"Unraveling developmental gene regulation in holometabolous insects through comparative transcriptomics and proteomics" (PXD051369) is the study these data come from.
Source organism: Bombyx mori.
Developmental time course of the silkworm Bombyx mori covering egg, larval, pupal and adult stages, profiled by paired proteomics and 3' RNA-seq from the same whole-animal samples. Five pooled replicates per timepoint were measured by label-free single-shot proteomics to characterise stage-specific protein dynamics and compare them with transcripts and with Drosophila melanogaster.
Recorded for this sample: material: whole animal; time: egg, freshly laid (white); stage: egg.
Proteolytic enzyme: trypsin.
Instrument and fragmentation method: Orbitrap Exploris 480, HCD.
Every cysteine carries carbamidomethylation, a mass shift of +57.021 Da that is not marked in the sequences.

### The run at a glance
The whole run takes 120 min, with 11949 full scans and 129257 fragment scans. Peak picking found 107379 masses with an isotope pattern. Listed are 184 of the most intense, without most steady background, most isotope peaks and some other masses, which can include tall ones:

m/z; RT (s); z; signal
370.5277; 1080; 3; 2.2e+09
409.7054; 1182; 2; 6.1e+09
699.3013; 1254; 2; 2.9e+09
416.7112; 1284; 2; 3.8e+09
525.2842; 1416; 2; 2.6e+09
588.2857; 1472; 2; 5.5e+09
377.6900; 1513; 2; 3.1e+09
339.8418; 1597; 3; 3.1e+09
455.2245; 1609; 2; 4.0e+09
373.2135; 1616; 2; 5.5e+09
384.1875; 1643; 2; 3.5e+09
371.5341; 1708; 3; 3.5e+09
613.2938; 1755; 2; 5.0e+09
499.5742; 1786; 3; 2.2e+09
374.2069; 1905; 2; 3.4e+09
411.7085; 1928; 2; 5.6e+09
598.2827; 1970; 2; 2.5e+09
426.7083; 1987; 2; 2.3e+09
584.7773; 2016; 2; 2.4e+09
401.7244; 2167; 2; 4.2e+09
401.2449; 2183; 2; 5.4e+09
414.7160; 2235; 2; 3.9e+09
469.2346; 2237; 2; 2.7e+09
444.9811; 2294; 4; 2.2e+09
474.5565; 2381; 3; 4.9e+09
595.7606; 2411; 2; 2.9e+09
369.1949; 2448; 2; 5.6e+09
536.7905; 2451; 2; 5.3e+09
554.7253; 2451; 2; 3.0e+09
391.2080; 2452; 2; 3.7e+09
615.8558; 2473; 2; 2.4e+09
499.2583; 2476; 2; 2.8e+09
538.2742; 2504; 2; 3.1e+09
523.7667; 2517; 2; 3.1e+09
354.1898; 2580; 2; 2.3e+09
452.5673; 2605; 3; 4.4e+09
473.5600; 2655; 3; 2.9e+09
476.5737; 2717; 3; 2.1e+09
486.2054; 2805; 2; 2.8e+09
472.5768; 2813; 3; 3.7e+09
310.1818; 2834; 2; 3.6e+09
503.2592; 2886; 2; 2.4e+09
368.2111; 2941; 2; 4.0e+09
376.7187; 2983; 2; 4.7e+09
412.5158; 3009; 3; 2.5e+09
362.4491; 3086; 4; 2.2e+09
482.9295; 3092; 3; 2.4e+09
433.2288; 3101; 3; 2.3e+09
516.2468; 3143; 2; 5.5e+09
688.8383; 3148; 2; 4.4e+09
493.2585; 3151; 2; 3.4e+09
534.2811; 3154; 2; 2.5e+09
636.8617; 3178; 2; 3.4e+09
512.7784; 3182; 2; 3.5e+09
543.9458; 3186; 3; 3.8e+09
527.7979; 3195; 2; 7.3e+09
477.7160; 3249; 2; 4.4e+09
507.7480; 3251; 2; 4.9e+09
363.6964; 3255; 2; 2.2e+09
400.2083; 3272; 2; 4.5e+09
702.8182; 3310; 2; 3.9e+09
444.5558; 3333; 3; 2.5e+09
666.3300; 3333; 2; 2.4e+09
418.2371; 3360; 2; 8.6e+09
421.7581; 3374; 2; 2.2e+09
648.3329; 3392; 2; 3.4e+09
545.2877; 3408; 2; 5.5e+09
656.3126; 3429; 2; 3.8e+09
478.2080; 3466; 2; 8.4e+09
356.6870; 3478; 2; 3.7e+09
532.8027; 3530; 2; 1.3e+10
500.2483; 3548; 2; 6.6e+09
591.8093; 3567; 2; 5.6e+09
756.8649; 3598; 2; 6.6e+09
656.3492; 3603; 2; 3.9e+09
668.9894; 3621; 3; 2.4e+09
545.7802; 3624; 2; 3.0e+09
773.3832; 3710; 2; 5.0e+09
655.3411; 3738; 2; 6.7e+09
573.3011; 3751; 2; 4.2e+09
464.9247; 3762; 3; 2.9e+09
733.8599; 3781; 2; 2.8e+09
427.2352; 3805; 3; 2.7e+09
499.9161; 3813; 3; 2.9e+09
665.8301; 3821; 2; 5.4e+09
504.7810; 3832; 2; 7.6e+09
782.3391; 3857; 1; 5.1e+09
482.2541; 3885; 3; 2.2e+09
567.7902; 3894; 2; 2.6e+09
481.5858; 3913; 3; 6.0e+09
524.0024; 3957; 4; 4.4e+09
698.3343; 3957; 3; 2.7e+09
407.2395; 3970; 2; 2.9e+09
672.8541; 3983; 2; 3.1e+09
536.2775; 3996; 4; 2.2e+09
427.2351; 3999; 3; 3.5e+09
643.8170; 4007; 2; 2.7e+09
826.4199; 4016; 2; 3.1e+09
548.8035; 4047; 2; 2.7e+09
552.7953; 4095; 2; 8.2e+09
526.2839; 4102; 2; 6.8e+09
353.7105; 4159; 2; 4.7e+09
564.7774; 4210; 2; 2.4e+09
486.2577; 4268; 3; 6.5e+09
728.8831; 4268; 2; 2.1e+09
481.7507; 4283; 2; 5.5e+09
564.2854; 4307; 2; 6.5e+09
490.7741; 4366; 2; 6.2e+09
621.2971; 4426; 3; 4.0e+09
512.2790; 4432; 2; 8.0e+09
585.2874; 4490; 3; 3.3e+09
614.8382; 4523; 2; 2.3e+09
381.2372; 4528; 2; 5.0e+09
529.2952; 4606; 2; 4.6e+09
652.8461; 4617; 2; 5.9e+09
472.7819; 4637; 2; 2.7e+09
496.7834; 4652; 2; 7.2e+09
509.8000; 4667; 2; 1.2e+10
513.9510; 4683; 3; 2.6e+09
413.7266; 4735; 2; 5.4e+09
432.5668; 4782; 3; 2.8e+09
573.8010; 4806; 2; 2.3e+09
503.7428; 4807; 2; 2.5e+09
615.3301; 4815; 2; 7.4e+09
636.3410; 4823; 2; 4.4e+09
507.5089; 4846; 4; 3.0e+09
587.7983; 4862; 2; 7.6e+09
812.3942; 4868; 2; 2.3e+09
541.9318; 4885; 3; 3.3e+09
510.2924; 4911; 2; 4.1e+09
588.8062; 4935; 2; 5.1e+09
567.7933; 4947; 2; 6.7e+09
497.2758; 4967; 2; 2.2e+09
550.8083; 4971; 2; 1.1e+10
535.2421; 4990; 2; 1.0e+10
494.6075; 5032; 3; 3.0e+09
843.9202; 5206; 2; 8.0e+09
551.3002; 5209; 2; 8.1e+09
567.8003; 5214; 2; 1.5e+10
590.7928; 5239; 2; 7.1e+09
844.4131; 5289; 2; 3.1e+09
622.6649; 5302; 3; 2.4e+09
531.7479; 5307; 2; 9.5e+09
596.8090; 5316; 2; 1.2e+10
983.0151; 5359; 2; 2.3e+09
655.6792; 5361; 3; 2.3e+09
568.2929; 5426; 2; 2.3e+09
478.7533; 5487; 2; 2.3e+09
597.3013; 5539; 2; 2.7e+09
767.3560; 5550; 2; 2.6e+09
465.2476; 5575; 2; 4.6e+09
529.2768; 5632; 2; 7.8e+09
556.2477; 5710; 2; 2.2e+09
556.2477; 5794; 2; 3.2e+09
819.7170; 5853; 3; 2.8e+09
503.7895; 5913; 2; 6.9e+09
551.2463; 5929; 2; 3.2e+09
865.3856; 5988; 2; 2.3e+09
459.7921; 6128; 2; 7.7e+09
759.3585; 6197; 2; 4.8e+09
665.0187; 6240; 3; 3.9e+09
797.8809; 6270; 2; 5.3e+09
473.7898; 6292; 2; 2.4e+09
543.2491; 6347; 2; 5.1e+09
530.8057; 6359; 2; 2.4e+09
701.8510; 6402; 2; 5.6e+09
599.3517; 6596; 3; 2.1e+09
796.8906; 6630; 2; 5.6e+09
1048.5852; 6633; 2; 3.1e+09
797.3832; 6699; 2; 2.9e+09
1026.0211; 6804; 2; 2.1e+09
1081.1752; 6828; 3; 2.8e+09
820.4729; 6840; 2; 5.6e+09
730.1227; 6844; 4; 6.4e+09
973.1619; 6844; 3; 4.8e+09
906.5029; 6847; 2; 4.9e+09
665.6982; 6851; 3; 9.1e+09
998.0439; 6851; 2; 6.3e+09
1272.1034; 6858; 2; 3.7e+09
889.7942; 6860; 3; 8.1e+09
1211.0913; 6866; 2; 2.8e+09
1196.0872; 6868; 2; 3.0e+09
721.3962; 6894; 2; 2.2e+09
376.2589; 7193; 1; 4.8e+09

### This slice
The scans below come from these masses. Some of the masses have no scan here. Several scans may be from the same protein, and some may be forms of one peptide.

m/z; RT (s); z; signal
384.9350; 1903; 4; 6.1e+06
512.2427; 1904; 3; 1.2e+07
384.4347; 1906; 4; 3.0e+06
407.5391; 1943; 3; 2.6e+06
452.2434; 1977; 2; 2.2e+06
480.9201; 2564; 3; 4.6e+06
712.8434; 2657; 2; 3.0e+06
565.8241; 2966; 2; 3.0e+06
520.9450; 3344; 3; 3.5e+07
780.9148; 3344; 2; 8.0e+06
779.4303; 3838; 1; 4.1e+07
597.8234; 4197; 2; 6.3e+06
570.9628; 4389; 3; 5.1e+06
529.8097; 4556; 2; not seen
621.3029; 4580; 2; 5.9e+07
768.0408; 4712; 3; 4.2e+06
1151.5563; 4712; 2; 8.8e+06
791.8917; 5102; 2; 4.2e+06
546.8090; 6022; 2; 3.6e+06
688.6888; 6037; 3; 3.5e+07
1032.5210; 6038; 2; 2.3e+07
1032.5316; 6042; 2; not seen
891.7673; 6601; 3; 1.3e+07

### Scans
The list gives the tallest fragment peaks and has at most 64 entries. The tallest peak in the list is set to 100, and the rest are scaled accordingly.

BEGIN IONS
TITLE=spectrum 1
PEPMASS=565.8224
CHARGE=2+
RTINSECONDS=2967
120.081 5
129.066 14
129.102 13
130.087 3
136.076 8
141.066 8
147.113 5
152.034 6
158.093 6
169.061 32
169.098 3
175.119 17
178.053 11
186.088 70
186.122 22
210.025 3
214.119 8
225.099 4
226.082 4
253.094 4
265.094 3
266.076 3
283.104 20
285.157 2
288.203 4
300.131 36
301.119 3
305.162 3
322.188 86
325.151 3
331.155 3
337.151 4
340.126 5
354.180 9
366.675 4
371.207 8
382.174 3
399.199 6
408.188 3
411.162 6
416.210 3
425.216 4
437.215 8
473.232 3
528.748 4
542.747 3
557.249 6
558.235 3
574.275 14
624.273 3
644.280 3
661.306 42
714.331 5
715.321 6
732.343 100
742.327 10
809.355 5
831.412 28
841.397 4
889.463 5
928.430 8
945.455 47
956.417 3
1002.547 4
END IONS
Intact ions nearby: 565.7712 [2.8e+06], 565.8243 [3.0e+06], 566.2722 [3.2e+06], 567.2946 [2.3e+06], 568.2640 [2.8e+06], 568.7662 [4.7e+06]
Best match: KLNEELGSLK (0.90)
Explained peaks: 129.102 y1-H2O | 130.087 y1-NH3 | 147.113 y1 | 889.463 y8 | 1002.547 y9

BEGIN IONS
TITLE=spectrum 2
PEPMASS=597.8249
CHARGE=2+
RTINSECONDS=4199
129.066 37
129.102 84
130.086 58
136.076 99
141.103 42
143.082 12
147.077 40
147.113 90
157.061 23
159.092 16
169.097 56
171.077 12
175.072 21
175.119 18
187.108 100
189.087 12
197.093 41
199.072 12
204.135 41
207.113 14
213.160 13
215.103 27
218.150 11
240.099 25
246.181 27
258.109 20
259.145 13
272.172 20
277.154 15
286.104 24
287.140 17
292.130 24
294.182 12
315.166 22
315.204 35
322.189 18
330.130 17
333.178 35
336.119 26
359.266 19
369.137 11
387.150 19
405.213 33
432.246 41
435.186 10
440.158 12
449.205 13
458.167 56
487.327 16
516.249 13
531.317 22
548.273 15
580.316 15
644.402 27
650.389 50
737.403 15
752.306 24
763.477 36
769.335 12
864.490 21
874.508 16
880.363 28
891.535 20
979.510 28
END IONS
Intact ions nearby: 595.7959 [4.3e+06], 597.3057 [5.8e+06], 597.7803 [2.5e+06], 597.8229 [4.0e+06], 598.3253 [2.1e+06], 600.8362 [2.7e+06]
Best match: SSEQLYQIVK (0.99)
Explained peaks: 129.102 y1-H2O | 130.086 y1-NH3 | 136.076 imm Y | 147.077 a2 | 147.113 y1 | 157.061 b2-H2O | 175.072 b2 | 246.181 y2 | 286.104 b3-H2O | 359.266 y3 | 405.213 int QLY | 487.327 y4 | 650.389 y5 | 763.477 y6 | 874.508 y7-NH3 | 891.535 y7

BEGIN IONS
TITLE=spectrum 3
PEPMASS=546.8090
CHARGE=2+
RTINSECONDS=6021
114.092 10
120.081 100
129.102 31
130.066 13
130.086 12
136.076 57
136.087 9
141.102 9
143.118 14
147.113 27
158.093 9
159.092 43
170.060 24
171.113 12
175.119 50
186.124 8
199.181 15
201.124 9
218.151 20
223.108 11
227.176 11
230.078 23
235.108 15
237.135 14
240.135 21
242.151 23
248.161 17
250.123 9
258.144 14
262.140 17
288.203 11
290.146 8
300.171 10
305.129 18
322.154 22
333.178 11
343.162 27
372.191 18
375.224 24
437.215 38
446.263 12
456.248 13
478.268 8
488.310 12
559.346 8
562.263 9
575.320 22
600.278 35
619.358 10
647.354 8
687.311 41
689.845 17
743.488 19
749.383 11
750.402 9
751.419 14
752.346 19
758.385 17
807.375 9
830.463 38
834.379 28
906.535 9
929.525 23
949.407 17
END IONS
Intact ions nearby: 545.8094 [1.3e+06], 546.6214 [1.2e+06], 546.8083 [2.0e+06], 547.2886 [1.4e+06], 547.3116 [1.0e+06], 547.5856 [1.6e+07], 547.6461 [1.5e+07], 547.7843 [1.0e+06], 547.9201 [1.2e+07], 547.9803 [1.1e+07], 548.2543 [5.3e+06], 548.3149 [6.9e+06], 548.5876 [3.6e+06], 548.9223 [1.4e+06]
Best match: WYALILDAK (0.99)
Explained peaks: 129.102 y1-H2O | 130.086 y1-NH3 | 136.076 imm Y | 147.113 y1 | 159.092 imm W | 201.124 y2-NH3 | 218.151 y2 | 322.154 a2 | 333.178 y3 | 446.263 y4 | 559.346 y5 | 619.358 a5 | 647.354 b5 | 906.535 y8

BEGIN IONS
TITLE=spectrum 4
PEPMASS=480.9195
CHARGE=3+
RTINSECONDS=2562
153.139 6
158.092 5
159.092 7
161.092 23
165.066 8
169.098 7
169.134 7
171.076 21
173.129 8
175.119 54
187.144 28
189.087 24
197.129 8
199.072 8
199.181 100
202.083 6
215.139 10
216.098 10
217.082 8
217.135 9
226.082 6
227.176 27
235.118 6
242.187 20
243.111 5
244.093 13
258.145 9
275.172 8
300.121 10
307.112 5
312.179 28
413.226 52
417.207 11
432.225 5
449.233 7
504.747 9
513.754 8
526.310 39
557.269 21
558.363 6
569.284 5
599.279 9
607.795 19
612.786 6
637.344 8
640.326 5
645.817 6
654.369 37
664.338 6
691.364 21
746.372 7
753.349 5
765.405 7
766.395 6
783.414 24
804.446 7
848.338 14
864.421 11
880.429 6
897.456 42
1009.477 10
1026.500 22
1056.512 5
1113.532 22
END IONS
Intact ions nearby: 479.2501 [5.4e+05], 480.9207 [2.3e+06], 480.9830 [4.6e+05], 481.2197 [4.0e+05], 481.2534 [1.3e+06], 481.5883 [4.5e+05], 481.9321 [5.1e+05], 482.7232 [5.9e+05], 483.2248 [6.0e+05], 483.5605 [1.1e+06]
Best match: ILTSENEQLTHR (0.99)
Explained peaks: 158.092 y1-NH3 | 161.092 int TS-CO | 171.076 int TS-H2O | 175.119 y1 | 187.144 int LT-CO | 189.087 int TS | 197.129 int LT-H2O | 199.072 int SE-H2O | 199.181 a2 | 215.139 int LT | 216.098 int EN-CO | 217.082 int SE | 226.082 int EN-H2O | 227.176 b2 | 244.093 int EN | 312.179 y2 | 413.226 y3 | 449.233 y7++ | 504.747 y8-H2O++ | 513.754 y8++ | 526.310 y4 | 557.269 y9++ | 599.279 y10-NH3++ | 607.795 y10++ | 637.344 y5-NH3 | 640.326 b6-H2O | 654.369 y5 | 664.338 y11++ | 765.405 y6-H2O | 783.414 y6 | 880.429 y7-NH3 | 897.456 y7 | 1009.477 y8-NH3 | 1026.500 y8 | 1113.532 y9

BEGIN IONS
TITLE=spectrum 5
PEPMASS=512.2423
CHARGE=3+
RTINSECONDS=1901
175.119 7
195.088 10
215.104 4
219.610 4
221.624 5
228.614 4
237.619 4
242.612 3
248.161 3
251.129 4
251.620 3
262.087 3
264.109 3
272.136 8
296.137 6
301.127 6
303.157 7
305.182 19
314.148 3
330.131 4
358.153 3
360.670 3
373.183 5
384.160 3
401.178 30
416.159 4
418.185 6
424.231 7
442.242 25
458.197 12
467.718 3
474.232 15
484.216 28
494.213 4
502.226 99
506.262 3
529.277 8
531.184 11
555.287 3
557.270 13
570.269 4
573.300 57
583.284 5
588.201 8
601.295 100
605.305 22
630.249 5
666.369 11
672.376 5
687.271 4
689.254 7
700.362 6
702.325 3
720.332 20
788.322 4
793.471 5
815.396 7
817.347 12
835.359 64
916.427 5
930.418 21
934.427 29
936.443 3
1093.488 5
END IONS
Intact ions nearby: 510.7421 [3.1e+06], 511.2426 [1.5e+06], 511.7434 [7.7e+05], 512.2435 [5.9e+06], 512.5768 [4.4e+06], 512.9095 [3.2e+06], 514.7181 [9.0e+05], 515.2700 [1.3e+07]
Best match: RDETVVDDYHGTK (0.99)
Explained peaks: 195.088 int HG | 215.104 int VD | 221.624 y4++ | 242.612 b4-H2O++ | 248.161 y2 | 251.620 b4++ | 272.136 b2 | 296.137 int HGT | 301.127 int YH | 303.157 y5++ | 305.182 y3 | 330.131 int VDD | 358.153 int YHG | 360.670 y6++ | 373.183 a3 | 401.178 b3 | 416.159 int DYH | 418.185 y7++ | 424.231 y4-H2O | 442.242 y4 | 467.718 y8++ | 474.232 a4 | 484.216 b4-H2O | 502.226 b4 | 531.184 int DDYH | 573.300 a5 | 583.284 b5-H2O | 601.295 b5 | 605.305 y5 | 700.362 b6 | 702.325 y6-H2O | 720.332 y6 | 815.396 b7 | 817.347 y7-H2O | 835.359 y7 | 930.418 b8 | 934.427 y8 | 1093.488 b9

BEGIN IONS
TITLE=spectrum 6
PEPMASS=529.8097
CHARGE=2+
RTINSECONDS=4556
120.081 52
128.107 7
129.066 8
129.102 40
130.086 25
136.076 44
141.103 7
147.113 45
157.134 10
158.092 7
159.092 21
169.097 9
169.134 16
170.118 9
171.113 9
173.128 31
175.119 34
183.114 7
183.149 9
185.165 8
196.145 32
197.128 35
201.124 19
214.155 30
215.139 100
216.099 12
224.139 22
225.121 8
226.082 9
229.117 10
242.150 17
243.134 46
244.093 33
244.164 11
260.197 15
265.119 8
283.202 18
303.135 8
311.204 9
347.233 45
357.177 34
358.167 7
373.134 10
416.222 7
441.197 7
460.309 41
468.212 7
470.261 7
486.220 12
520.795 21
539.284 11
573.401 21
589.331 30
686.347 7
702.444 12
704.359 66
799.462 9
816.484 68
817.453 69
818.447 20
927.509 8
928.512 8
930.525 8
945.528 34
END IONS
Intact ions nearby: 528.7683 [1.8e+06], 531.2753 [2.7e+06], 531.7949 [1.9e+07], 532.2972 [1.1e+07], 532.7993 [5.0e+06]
Best match: LENEIISLK (0.99)
Explained peaks: 129.102 y1-H2O | 130.086 y1-NH3 | 147.113 y1 | 215.139 a2 | 225.121 b2-H2O | 243.134 b2 | 260.197 y2 | 347.233 y3 | 357.177 b3 | 373.134 int ENE | 460.309 y4 | 468.212 b4-H2O | 470.261 int NEII | 486.220 b4 | 573.401 y5 | 702.444 y6 | 799.462 y7-NH3 | 816.484 y7 | 927.509 y8-H2O | 928.512 y8-H2O M+1 | 945.528 y8

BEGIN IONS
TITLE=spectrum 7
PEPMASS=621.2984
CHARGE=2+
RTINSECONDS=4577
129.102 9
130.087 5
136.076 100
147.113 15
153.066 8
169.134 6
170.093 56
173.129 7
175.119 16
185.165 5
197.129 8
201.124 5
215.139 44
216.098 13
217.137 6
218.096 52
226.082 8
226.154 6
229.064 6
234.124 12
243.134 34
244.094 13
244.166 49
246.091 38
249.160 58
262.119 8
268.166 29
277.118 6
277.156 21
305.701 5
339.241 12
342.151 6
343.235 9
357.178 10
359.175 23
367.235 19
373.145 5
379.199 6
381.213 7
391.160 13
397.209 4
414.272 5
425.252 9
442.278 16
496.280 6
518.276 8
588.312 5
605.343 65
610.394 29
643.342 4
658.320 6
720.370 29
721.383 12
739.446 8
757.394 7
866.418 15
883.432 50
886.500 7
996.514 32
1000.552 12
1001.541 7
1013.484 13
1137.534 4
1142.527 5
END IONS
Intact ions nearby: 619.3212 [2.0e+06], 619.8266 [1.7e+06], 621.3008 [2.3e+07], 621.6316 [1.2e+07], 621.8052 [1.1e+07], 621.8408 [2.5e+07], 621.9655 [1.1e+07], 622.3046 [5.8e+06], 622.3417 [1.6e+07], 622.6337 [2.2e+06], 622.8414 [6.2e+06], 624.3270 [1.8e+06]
Best match: NMLYDYPAVR (0.90)
Explained peaks: 136.076 imm Y | 175.119 y1 | 218.096 a2 | 229.064 b2-NH3 | 246.091 b2 | 249.160 int LY-CO | 268.166 int PAV | 277.156 int LY | 342.151 b3-NH3 | 359.175 b3 | 425.252 y4-NH3 | 442.278 y4 | 588.312 y5-NH3 | 605.343 y5 | 720.370 y6 | 883.432 y7 | 996.514 y8
Another precursor seems to contribute: IENFEPVAVPK [z=2] - 147.113 y1 | 243.134 b2 | 244.166 y2 | 343.235 y3 | 357.178 b3 | 414.272 y4 | 610.394 y6 | 886.500 y8 | 1000.552 y9

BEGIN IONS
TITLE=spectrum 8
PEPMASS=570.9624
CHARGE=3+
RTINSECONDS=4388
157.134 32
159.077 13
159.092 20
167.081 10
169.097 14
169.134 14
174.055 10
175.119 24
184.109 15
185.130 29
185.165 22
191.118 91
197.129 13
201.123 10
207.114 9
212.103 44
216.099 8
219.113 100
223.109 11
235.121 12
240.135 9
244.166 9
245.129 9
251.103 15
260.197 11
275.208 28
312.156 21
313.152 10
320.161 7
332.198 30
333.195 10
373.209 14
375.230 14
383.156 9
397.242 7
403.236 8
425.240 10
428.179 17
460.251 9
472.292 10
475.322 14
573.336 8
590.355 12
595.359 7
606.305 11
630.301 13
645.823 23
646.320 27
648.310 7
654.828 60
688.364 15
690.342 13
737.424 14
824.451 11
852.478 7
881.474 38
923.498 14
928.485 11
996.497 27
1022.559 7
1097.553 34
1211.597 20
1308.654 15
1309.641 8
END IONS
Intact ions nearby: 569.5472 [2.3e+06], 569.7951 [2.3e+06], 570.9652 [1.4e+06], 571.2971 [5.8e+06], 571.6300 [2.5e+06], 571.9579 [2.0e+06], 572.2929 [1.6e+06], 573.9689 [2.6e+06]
Best match: FALAPNTDGSFDTVKK (0.99)
Explained peaks: 157.134 int AL-CO | 169.097 int AP | 184.109 int PN-CO | 185.130 int AL | 191.118 a2 | 201.123 int TV | 212.103 int PN | 216.099 int NT | 219.113 b2 | 275.208 y2 | 313.152 int PNT | 332.198 b3 | 403.236 b4 | 428.179 int PNTD | 475.322 y4 | 590.355 y5 | 606.305 y11++ | 645.823 y12-H2O++ | 646.320 y12-NH3++ | 654.828 y12++ | 690.342 y13++ | 737.424 y6 | 824.451 y7 | 881.474 y8 | 996.497 y9 | 1097.553 y10 | 1211.597 y11 | 1308.654 y12

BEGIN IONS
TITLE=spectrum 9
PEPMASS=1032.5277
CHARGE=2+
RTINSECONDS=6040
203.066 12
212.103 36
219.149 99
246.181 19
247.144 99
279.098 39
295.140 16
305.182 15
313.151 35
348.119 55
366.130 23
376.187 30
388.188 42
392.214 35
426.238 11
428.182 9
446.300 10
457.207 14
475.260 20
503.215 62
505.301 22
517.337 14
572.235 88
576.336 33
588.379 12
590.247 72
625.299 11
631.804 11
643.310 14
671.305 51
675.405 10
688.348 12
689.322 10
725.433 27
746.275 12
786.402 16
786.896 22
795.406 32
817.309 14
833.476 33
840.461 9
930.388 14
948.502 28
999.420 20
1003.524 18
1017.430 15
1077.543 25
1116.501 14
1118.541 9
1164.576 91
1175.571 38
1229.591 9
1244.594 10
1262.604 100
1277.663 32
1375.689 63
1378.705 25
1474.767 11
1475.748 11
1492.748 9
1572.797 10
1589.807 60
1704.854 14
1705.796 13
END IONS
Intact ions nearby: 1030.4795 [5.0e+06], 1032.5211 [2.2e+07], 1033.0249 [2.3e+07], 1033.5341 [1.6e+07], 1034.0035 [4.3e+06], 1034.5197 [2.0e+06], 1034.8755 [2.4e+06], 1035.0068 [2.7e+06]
Best match: VFLDPNTLSEDGTVALSGTK (0.99)
Explained peaks: 212.103 int PN | 219.149 a2 | 247.144 b2 | 295.140 int PNT-H2O | 305.182 y3 | 313.151 int PNT | 376.187 int FLD | 392.214 y4 | 426.238 int PNTL | 428.182 int DPNT | 475.260 b4 | 505.301 y5 | 576.336 y6 | 675.405 y7 | 786.402 y16-H2O++ | 786.896 y16-NH3++ | 795.406 y16++ | 833.476 y9 | 948.502 y10 | 1077.543 y11 | 1164.576 y12 | 1277.663 y13 | 1378.705 y14 | 1492.748 y15 | 1589.807 y16

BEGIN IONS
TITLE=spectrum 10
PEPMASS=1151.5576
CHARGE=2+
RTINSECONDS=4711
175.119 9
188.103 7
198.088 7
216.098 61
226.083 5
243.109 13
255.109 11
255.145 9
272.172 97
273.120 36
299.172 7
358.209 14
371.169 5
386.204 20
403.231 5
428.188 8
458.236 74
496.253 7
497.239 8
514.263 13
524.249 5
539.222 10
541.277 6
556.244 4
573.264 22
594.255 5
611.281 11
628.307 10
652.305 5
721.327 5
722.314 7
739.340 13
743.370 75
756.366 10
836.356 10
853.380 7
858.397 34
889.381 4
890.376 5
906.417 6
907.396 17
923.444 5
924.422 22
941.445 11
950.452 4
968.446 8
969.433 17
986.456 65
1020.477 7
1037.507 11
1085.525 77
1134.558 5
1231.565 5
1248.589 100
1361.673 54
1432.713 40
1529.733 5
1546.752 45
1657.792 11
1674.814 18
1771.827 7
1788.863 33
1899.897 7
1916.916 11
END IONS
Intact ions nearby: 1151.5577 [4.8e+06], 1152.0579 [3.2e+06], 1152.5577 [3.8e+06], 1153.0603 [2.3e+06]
Best match: NTGLQNQNALYVQDGLDGEPR (0.99)
Explained peaks: 175.119 y1 | 188.103 a2 | 198.088 b2-H2O | 216.098 b2 | 243.109 int QN | 255.109 b3-H2O | 255.145 y2-NH3 | 272.172 y2 | 273.120 b3 | 299.172 int GLQ | 358.209 a4 | 371.169 int QNQ | 386.204 b4 | 428.188 int NQNA | 458.236 y4 | 496.253 b5-H2O | 497.239 b5-NH3 | 514.263 b5 | 573.264 y5 | 611.281 b6-NH3 | 628.307 b6 | 739.340 b7-NH3 | 743.370 y7 | 756.366 b7 | 853.380 b8-NH3 | 858.397 y8 | 924.422 b9-NH3 | 941.445 b9 | 950.452 y17-NH3++ | 968.446 y9-H2O | 969.433 y9-NH3 | 986.456 y9 | 1037.507 b10-NH3 | 1085.525 y10 | 1231.565 y11-NH3 | 1248.589 y11 | 1361.673 y12 | 1432.713 y13 | 1529.733 y14-NH3 | 1546.752 y14 | 1657.792 y15-NH3 | 1674.814 y15 | 1771.827 y16-NH3 | 1788.863 y16 | 1899.897 y17-NH3 | 1916.916 y17

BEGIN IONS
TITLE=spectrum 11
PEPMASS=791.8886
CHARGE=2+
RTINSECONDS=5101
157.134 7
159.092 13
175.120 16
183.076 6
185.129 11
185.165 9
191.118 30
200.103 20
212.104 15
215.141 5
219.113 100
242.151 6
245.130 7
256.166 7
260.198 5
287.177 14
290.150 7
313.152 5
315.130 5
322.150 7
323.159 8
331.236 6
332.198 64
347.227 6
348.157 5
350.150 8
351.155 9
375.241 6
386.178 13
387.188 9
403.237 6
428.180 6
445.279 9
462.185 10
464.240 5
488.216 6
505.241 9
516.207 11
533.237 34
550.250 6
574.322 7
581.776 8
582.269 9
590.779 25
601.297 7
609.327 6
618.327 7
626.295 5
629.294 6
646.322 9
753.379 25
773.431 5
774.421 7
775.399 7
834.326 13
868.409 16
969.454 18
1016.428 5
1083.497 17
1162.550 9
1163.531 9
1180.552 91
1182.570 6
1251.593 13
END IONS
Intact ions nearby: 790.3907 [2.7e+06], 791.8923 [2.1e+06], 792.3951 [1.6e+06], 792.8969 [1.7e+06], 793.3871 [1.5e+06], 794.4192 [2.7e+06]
Against scan 8, the neutral mass is about 128.10 Da lighter. The peaks in common include scan 8's b2, b3 and b4. Shifted by that mass: that scan's y4 to 347.227 (y3 here), y6 to 609.327 (y5 here), y8 to 753.379 (y7 here), y9 to 868.409 (y8 here), y10 to 969.454 (y9 here).
Best match: FALAPNTDGSFDTVK (0.99)
Explained peaks: 157.134 int AL-CO | 185.129 int AL | 191.118 a2 | 212.104 int PN | 219.113 b2 | 256.166 int ALA | 313.152 int PNT | 332.198 b3 | 347.227 y3 | 375.241 a4 | 403.237 b4 | 428.180 int PNTD | 581.776 y11-H2O++ | 582.269 y11-NH3++ | 590.779 y11++ | 609.327 y5 | 626.295 y12++ | 753.379 y7 | 868.409 y8 | 969.454 y9 | 1083.497 y10 | 1162.550 y11-H2O | 1163.531 y11-NH3 | 1180.552 y11 | 1251.593 y12

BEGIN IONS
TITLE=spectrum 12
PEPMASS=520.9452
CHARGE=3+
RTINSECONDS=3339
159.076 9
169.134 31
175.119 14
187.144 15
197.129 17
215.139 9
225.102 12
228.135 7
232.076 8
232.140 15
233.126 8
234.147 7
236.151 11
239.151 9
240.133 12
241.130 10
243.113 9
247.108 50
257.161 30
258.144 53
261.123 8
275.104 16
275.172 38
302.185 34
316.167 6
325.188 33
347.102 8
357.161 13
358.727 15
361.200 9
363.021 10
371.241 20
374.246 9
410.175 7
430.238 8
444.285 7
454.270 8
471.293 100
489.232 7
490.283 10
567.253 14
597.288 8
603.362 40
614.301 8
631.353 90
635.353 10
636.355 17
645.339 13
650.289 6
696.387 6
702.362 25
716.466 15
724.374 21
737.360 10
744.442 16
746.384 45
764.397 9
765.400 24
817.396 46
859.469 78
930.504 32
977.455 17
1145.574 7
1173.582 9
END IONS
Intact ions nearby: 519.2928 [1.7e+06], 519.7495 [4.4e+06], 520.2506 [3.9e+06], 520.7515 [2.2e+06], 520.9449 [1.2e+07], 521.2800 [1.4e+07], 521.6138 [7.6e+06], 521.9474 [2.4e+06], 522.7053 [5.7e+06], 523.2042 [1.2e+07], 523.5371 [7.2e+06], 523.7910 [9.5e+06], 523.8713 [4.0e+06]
Best match: ITRPYLDACPVQK (0.99)
Explained peaks: 187.144 a2 | 197.129 b2-H2O | 215.139 b2 | 228.135 int VQ | 232.076 int AC | 236.151 y4++ | 257.161 y2-H2O | 258.144 y2-NH3 | 261.123 int PY | 275.172 y2 | 316.167 y5++ | 325.188 int PVQ | 347.102 int DAC | 357.161 int CPV | 371.241 b3 | 430.238 b7++ | 454.270 y4-NH3 | 471.293 y4 | 489.232 int PYLD | 603.362 a5 | 614.301 y5-NH3 | 631.353 b5 | 702.362 y6 | 724.374 y12++ | 744.442 b6 | 817.396 y7 | 859.469 b7 | 930.504 b8

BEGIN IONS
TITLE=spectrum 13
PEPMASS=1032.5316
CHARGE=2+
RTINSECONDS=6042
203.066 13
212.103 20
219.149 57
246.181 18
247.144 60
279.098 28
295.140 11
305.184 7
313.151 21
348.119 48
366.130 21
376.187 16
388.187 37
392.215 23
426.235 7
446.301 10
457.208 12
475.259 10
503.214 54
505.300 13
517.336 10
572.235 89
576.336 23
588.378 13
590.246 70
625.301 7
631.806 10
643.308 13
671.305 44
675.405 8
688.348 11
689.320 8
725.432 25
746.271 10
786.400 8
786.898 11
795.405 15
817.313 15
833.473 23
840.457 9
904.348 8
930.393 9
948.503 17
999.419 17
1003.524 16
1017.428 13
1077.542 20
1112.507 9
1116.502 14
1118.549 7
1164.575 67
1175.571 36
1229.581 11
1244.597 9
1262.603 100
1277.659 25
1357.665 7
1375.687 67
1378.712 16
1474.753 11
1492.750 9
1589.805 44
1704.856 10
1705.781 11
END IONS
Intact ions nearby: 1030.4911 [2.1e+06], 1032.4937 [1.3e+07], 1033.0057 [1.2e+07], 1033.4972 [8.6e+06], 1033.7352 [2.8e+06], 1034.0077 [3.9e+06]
The same precursor as scan 9 and at about the same time. The peaks in common include that scan's y10, y11, y12, y13, y14, y15, y16 and y16++.
Best match: VFLDPNTLSEDGTVALSGTK (0.99)
Explained peaks: 219.149 a2 | 247.144 b2 | 295.140 int PNT-H2O | 305.184 y3 | 313.151 int PNT | 376.187 int FLD | 392.215 y4 | 426.235 int PNTL | 475.259 b4 | 505.300 y5 | 576.336 y6 | 675.405 y7 | 786.400 y16-H2O++ | 786.898 y16-NH3++ | 795.405 y16++ | 833.473 y9 | 948.503 y10 | 1077.542 y11 | 1164.575 y12 | 1277.659 y13 | 1378.712 y14 | 1474.753 y15-H2O | 1492.750 y15 | 1589.805 y16

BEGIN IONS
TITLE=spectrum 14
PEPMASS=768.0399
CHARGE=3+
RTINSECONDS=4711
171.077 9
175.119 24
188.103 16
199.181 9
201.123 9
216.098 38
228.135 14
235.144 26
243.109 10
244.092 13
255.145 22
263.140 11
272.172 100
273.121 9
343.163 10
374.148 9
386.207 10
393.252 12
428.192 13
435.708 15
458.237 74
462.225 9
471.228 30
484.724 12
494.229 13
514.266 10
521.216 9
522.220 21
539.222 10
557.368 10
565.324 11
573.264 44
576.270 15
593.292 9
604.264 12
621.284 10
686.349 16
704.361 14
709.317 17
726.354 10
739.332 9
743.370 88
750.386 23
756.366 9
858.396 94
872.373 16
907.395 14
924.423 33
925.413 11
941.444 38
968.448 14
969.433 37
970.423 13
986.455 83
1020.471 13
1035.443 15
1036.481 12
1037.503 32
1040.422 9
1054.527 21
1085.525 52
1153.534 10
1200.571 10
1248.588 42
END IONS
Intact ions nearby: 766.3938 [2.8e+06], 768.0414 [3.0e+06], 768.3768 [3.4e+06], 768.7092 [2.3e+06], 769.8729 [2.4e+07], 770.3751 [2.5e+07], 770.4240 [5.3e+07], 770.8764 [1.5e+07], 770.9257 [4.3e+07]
Same neutral mass as scan 10, in a different charge state and at about the same time. Recurring here: that scan's y2, y4, y5, y7, y8, y9, y10 and y11.
Best match: NTGLQNQNALYVQDGLDGEPR (0.99)
Explained peaks: 175.119 y1 | 188.103 a2 | 216.098 b2 | 228.135 int VQ | 235.144 int YV-CO | 243.109 int QN | 244.092 int QD | 255.145 y2-NH3 | 263.140 int YV | 272.172 y2 | 273.121 b3 | 343.163 int VQD | 386.207 b4 | 428.192 int NQNA | 458.237 y4 | 484.724 y9-H2O++ | 514.266 b5 | 573.264 y5 | 686.349 y6 | 739.332 b7-NH3 | 743.370 y7 | 756.366 b7 | 858.396 y8 | 924.423 b9-NH3 | 941.444 b9 | 968.448 y9-H2O | 969.433 y9-NH3 | 986.455 y9 | 1037.503 b10-NH3 | 1054.527 b10 | 1085.525 y10 | 1200.571 b11-NH3 | 1248.588 y11

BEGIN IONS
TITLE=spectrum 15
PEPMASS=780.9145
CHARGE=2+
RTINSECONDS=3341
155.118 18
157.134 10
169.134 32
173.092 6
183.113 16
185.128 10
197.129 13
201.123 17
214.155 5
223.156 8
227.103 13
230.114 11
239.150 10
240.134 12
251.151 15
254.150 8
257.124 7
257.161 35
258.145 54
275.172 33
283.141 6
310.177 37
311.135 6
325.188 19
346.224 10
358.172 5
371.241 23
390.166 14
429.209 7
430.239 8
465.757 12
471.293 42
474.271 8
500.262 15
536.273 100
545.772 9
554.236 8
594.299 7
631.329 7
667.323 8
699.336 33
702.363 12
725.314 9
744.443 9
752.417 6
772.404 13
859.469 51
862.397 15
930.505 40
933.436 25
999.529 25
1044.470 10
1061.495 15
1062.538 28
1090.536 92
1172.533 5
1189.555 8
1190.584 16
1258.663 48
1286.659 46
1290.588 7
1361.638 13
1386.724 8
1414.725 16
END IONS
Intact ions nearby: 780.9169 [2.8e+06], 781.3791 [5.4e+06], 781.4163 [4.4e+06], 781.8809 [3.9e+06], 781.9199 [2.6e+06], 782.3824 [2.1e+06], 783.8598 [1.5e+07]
Same neutral mass as scan 12, in a different charge state and at about the same time. The peaks in common include that scan's b3, b6, b7, b7++, b8, y2, y4 and y6.
Best match: ITRPYLDACPVQK (0.99)
Explained peaks: 197.129 b2-H2O | 257.161 y2-H2O | 258.145 y2-NH3 | 275.172 y2 | 325.188 int PVQ | 371.241 b3 | 430.239 b7++ | 465.757 b8++ | 471.293 y4 | 545.772 b9++ | 594.299 b10++ | 631.329 y5 | 702.363 y6 | 744.443 b6 | 772.404 prec-NH3++ | 859.469 b7 | 930.505 b8 | 1062.538 a9 | 1090.536 b9 | 1190.584 y10 | 1258.663 a11 | 1286.659 b11 | 1386.724 a12 | 1414.725 b12

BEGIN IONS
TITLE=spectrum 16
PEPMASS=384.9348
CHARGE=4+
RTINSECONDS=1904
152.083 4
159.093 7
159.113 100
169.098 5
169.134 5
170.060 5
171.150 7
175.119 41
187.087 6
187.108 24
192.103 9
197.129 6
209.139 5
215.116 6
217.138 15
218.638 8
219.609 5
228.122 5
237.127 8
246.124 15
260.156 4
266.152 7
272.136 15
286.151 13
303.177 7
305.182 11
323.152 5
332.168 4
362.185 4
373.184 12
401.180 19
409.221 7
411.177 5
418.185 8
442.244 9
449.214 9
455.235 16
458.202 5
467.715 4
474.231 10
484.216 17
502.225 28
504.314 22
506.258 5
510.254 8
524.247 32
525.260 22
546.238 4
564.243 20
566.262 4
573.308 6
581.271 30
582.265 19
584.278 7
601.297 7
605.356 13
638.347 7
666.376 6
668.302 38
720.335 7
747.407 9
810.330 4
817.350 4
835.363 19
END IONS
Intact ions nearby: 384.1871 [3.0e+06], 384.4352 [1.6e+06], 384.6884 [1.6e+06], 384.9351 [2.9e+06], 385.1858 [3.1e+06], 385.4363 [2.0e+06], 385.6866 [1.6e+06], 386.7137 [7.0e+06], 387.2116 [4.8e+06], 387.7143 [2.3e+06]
Best match: RDETVVDDYHGTK picked at isotope +2 (0.99)
Explained peaks: 272.136 b2 | 305.182 y3 | 373.184 a3 | 401.180 b3 | 418.185 y7++ | 442.244 y4 | 467.715 y8++ | 474.231 a4 | 484.216 b4-H2O | 502.225 b4 | 601.297 b5 | 720.335 y6 | 817.350 y7-H2O | 835.363 y7

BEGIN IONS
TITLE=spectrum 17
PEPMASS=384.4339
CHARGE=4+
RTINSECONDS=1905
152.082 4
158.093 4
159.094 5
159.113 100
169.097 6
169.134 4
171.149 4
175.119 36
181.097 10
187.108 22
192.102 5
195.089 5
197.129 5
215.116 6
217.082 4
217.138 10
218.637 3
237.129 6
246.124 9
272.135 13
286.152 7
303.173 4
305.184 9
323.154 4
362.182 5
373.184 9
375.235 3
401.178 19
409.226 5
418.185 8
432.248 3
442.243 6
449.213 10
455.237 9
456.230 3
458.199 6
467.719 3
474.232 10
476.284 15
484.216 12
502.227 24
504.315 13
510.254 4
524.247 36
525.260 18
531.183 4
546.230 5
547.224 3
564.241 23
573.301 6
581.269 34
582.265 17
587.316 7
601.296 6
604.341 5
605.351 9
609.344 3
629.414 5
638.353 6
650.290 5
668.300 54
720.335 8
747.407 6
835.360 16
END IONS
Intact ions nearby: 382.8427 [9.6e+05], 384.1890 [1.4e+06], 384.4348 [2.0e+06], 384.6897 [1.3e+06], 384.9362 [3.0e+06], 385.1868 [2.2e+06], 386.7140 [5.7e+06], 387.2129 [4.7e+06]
The same neutral mass as scan 5, in a different charge state and at about the same time. The peaks in common include scan 5's b4, b5, y3, y4, y6, y7, y7++ and y8++.
Best match: RDETVVDDYHGTK (0.99)
Explained peaks: 272.135 b2 | 305.184 y3 | 373.184 a3 | 401.178 b3 | 418.185 y7++ | 442.243 y4 | 467.719 y8++ | 474.232 a4 | 484.216 b4-H2O | 502.227 b4 | 573.301 a5 | 601.296 b5 | 720.335 y6 | 835.360 y7

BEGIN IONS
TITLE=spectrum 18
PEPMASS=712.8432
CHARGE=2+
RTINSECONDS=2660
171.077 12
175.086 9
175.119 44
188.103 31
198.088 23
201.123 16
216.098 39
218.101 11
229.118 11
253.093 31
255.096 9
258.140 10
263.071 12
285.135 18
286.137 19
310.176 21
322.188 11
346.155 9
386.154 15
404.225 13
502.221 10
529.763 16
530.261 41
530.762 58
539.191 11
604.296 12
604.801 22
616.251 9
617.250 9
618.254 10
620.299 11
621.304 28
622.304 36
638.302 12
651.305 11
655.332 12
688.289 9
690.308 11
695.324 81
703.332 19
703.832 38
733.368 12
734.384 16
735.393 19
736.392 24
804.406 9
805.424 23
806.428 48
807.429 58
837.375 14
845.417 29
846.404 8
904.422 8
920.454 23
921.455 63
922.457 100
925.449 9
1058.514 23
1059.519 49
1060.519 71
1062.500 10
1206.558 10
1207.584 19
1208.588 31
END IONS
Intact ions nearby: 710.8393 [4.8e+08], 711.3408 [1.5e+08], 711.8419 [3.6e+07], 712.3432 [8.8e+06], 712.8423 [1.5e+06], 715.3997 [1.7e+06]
Best match: no peptide assigned

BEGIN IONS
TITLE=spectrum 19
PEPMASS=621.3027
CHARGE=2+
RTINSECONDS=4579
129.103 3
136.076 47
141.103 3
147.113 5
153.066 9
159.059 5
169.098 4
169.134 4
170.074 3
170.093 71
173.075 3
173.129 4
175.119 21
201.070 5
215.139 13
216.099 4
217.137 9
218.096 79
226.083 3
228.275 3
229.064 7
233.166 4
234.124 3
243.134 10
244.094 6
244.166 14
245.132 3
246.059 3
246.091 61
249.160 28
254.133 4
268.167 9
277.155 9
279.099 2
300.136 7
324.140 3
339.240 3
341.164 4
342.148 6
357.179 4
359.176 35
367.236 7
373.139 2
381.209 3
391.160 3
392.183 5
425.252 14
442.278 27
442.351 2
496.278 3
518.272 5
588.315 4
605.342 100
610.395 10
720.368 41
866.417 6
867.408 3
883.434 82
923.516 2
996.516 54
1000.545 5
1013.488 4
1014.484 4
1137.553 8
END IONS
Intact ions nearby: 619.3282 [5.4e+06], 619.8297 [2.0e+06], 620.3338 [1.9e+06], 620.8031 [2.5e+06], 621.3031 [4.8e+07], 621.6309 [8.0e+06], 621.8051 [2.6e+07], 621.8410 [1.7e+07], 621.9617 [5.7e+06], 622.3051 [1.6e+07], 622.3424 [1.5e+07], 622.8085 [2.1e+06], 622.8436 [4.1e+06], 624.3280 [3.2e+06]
Same precursor as scan 7 and at about the same time. Shared peaks include that scan's b2, b3, y1, y4, y5, y6, y7 and y8.
Best match: NMLYDYPAVR (0.99)
Explained peaks: 136.076 imm Y | 141.103 int PA-CO | 169.098 int PA | 175.119 y1 | 217.137 int ML-CO | 218.096 a2 | 229.064 b2-NH3 | 245.132 int ML | 246.091 b2 | 249.160 int LY-CO | 268.167 int PAV | 277.155 int LY | 279.099 int YD | 341.164 b3-H2O | 342.148 b3-NH3 | 359.176 b3 | 392.183 int LYD | 425.252 y4-NH3 | 442.278 y4 | 588.315 y5-NH3 | 605.342 y5 | 720.368 y6 | 883.434 y7 | 996.516 y8

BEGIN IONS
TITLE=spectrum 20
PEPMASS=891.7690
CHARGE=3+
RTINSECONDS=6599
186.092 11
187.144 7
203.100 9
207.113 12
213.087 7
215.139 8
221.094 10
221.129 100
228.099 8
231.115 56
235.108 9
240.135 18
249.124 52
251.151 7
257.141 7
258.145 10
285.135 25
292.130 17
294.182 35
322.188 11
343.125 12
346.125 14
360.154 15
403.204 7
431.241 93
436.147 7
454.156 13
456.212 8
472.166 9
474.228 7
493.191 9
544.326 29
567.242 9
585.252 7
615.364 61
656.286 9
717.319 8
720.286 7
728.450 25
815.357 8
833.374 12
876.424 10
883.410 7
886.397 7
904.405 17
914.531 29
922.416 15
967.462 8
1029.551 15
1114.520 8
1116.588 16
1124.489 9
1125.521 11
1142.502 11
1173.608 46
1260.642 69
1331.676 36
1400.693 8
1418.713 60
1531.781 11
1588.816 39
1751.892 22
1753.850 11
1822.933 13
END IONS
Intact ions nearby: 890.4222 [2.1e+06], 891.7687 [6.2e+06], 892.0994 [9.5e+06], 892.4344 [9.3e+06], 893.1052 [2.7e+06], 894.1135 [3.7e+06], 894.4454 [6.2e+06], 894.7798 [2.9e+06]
Best match: FTEDGSTLAYGLSASGSDWIAIHFK (0.99)
Explained peaks: 187.144 int TL-CO | 207.113 int AY-CO | 215.139 int TL | 221.094 int YG | 221.129 a2 | 231.115 b2-H2O | 235.108 int AY | 240.135 int GLS-H2O | 249.124 b2 | 251.151 int IH | 257.141 int HF-CO | 258.145 int GLS | 285.135 int HF | 292.130 int AYG | 294.182 y2 | 322.188 int AIH | 346.125 int TED | 360.154 b3-H2O | 431.241 y3 | 493.191 b4 | 544.326 y4 | 615.364 y5 | 720.286 b7-H2O | 728.450 y6 | 833.374 b8-H2O | 904.405 b9-H2O | 914.531 y7 | 922.416 b9 | 1029.551 y8 | 1116.588 y9 | 1124.489 b11-H2O | 1142.502 b11 | 1173.608 y10 | 1260.642 y11 | 1331.676 y12 | 1400.693 y13-H2O | 1418.713 y13 | 1531.781 y14 | 1588.816 y15 | 1751.892 y16 | 1822.933 y17

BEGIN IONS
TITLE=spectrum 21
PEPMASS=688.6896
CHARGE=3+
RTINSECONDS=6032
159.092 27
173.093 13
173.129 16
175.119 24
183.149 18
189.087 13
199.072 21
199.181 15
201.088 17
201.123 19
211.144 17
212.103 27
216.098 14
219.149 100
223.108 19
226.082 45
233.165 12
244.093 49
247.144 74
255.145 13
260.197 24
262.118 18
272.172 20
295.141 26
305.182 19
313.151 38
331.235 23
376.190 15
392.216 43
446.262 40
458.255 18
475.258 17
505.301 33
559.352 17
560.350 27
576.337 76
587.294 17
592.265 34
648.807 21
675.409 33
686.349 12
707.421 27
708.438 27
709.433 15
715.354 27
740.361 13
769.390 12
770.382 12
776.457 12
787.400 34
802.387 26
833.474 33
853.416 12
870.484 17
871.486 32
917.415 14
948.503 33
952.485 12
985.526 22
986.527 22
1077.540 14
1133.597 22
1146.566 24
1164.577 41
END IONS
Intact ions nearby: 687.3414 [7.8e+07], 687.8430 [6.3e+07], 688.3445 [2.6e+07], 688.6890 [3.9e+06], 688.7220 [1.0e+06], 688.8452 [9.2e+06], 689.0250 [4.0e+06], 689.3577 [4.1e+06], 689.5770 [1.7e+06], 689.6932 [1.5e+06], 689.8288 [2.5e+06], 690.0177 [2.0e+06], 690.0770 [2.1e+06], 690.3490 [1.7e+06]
The same neutral mass as scan 13, in a different charge state and at about the same time. Shared peaks include scan 13's y4, y5, y6, y7, y9, y10, y11 and y12.
Best match: VFLDPNTLSEDGTVALSGTK (0.99)
Explained peaks: 219.149 a2 | 247.144 b2 | 295.141 int PNT-H2O | 305.182 y3 | 313.151 int PNT | 376.190 int FLD | 392.216 y4 | 475.258 b4 | 505.301 y5 | 576.337 y6 | 675.409 y7 | 686.349 b6 | 769.390 b7-H2O | 770.382 b7-NH3 | 776.457 y8 | 787.400 b7 | 833.474 y9 | 948.503 y10 | 1077.540 y11 | 1146.566 y12-H2O | 1164.577 y12

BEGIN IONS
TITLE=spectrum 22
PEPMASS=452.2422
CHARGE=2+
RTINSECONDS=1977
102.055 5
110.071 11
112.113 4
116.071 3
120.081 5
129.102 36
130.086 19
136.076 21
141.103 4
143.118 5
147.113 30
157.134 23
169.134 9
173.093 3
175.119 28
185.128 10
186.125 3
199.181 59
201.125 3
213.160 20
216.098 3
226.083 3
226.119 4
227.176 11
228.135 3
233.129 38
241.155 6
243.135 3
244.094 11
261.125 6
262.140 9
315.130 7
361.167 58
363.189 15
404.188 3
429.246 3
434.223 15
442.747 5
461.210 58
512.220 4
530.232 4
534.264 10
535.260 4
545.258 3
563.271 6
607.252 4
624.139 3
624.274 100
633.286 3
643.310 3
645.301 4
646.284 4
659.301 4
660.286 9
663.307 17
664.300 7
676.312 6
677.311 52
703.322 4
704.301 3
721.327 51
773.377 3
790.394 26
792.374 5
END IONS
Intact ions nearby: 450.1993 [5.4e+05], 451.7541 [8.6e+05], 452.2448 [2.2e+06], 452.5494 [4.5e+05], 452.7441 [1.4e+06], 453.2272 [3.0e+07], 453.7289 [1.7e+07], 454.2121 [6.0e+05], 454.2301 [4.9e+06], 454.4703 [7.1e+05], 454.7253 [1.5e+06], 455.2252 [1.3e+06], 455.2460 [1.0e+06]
Best match: LLNEATDK (0.99)
Explained peaks: 102.055 imm E | 129.102 y1-H2O | 130.086 y1-NH3 | 147.113 y1 | 199.181 a2 | 227.176 b2 | 262.140 y2 | 315.130 int NEA | 363.189 y3 | 434.223 y4 | 545.258 y5-H2O | 563.271 y5 | 659.301 y6-H2O | 660.286 y6-NH3 | 677.311 y6 | 790.394 y7

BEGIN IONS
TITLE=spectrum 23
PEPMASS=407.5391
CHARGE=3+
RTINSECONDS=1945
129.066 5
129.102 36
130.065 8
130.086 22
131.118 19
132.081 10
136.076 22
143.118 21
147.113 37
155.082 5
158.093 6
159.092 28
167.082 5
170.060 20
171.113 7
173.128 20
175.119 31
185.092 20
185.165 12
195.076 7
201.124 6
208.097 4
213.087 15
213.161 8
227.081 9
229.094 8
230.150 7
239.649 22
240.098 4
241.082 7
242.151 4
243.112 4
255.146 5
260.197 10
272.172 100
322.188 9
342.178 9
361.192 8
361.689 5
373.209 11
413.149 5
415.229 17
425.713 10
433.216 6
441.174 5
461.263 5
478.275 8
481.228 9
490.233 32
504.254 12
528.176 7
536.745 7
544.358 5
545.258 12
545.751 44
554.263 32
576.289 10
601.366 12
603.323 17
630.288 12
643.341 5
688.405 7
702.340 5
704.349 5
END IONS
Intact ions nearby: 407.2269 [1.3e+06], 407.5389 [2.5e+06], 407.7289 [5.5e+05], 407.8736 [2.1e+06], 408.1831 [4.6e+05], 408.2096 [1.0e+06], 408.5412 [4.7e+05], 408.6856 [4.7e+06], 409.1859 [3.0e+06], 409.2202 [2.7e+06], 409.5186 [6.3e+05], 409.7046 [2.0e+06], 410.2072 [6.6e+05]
Best match: LQEEQDRFR (0.99)
Explained peaks: 158.093 y1-NH3 | 175.119 y1 | 239.649 y3++ | 242.151 b2 | 322.188 y2 | 361.192 y5++ | 425.713 y6++ | 461.263 y3-NH3 | 481.228 y7-H2O++ | 490.233 y7++ | 545.258 y8-H2O++ | 545.751 y8-NH3++ | 554.263 y8++ | 576.289 y4-NH3 | 704.349 y5-NH3

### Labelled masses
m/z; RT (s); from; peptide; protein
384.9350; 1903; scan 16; RDETVVDDYHGTK picked at isotope +2; Prolyl endopeptidase (A0A8R2LWT0)
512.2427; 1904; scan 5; RDETVVDDYHGTK; Prolyl endopeptidase (A0A8R2LWT0)
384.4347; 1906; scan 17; RDETVVDDYHGTK; Prolyl endopeptidase (A0A8R2LWT0)
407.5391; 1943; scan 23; LQEEQDRFR; Nucleoprotein TPR (A0A8R2R108)
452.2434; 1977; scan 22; LLNEATDK; Nucleoprotein TPR (A0A8R2R108)
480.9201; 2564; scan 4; ILTSENEQLTHR; Nucleoprotein TPR (A0A8R2R108)
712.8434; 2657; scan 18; unknown; -
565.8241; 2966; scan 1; KLNEELGSLK; Nucleoprotein TPR (A0A8R2R108)
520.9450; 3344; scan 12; ITRPYLDACPVQK; Prolyl endopeptidase (A0A8R2LWT0)
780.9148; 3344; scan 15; ITRPYLDACPVQK; Prolyl endopeptidase (A0A8R2LWT0)
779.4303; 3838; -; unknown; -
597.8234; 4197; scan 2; SSEQLYQIVK; Nucleoprotein TPR (A0A8R2R108)
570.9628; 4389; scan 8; FALAPNTDGSFDTVKK; Nucleoprotein TPR (A0A8R2R108)
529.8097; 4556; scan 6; LENEIISLK; Nucleoprotein TPR (A0A8R2R108)
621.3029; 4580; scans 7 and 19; NMLYDYPAVR; Prolyl endopeptidase (A0A8R2LWT0)
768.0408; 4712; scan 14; NTGLQNQNALYVQDGLDGEPR; Prolyl endopeptidase (A0A8R2LWT0)
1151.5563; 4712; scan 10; NTGLQNQNALYVQDGLDGEPR; Prolyl endopeptidase (A0A8R2LWT0)
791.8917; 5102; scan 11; FALAPNTDGSFDTVK; Nucleoprotein TPR (A0A8R2R108)
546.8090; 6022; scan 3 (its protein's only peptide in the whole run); WYALILDAK; Regulator of microtubule dynamics protein 1 (A0A8R2AKU4) (rests on one peptide)
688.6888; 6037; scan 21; VFLDPNTLSEDGTVALSGTK; Prolyl endopeptidase (A0A8R2LWT0)
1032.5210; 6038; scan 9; VFLDPNTLSEDGTVALSGTK; Prolyl endopeptidase (A0A8R2LWT0)
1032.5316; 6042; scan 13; VFLDPNTLSEDGTVALSGTK; Prolyl endopeptidase (A0A8R2LWT0)
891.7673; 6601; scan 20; FTEDGSTLAYGLSASGSDWIAIHFK; Prolyl endopeptidase (A0A8R2LWT0)

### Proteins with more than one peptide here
- Scans 1, 2, 4, 6, 8, 11, 22 and 23: 8 peptides of Nucleoprotein TPR (A0A8R2R108). These scans cover residues 114-122, 321-328, 868-876, 930-945, 1143-1154, 1209-1218 and 1394-1403 of its 2215 residues.
- Scans 5, 7, 9, 10, 12, 13, 14, 15, 16, 17, 19, 20 and 21: 6 peptides of Prolyl endopeptidase (A0A8R2LWT0). These scans cover residues 59-81, 107-119 and 149-214 of its 766 residues.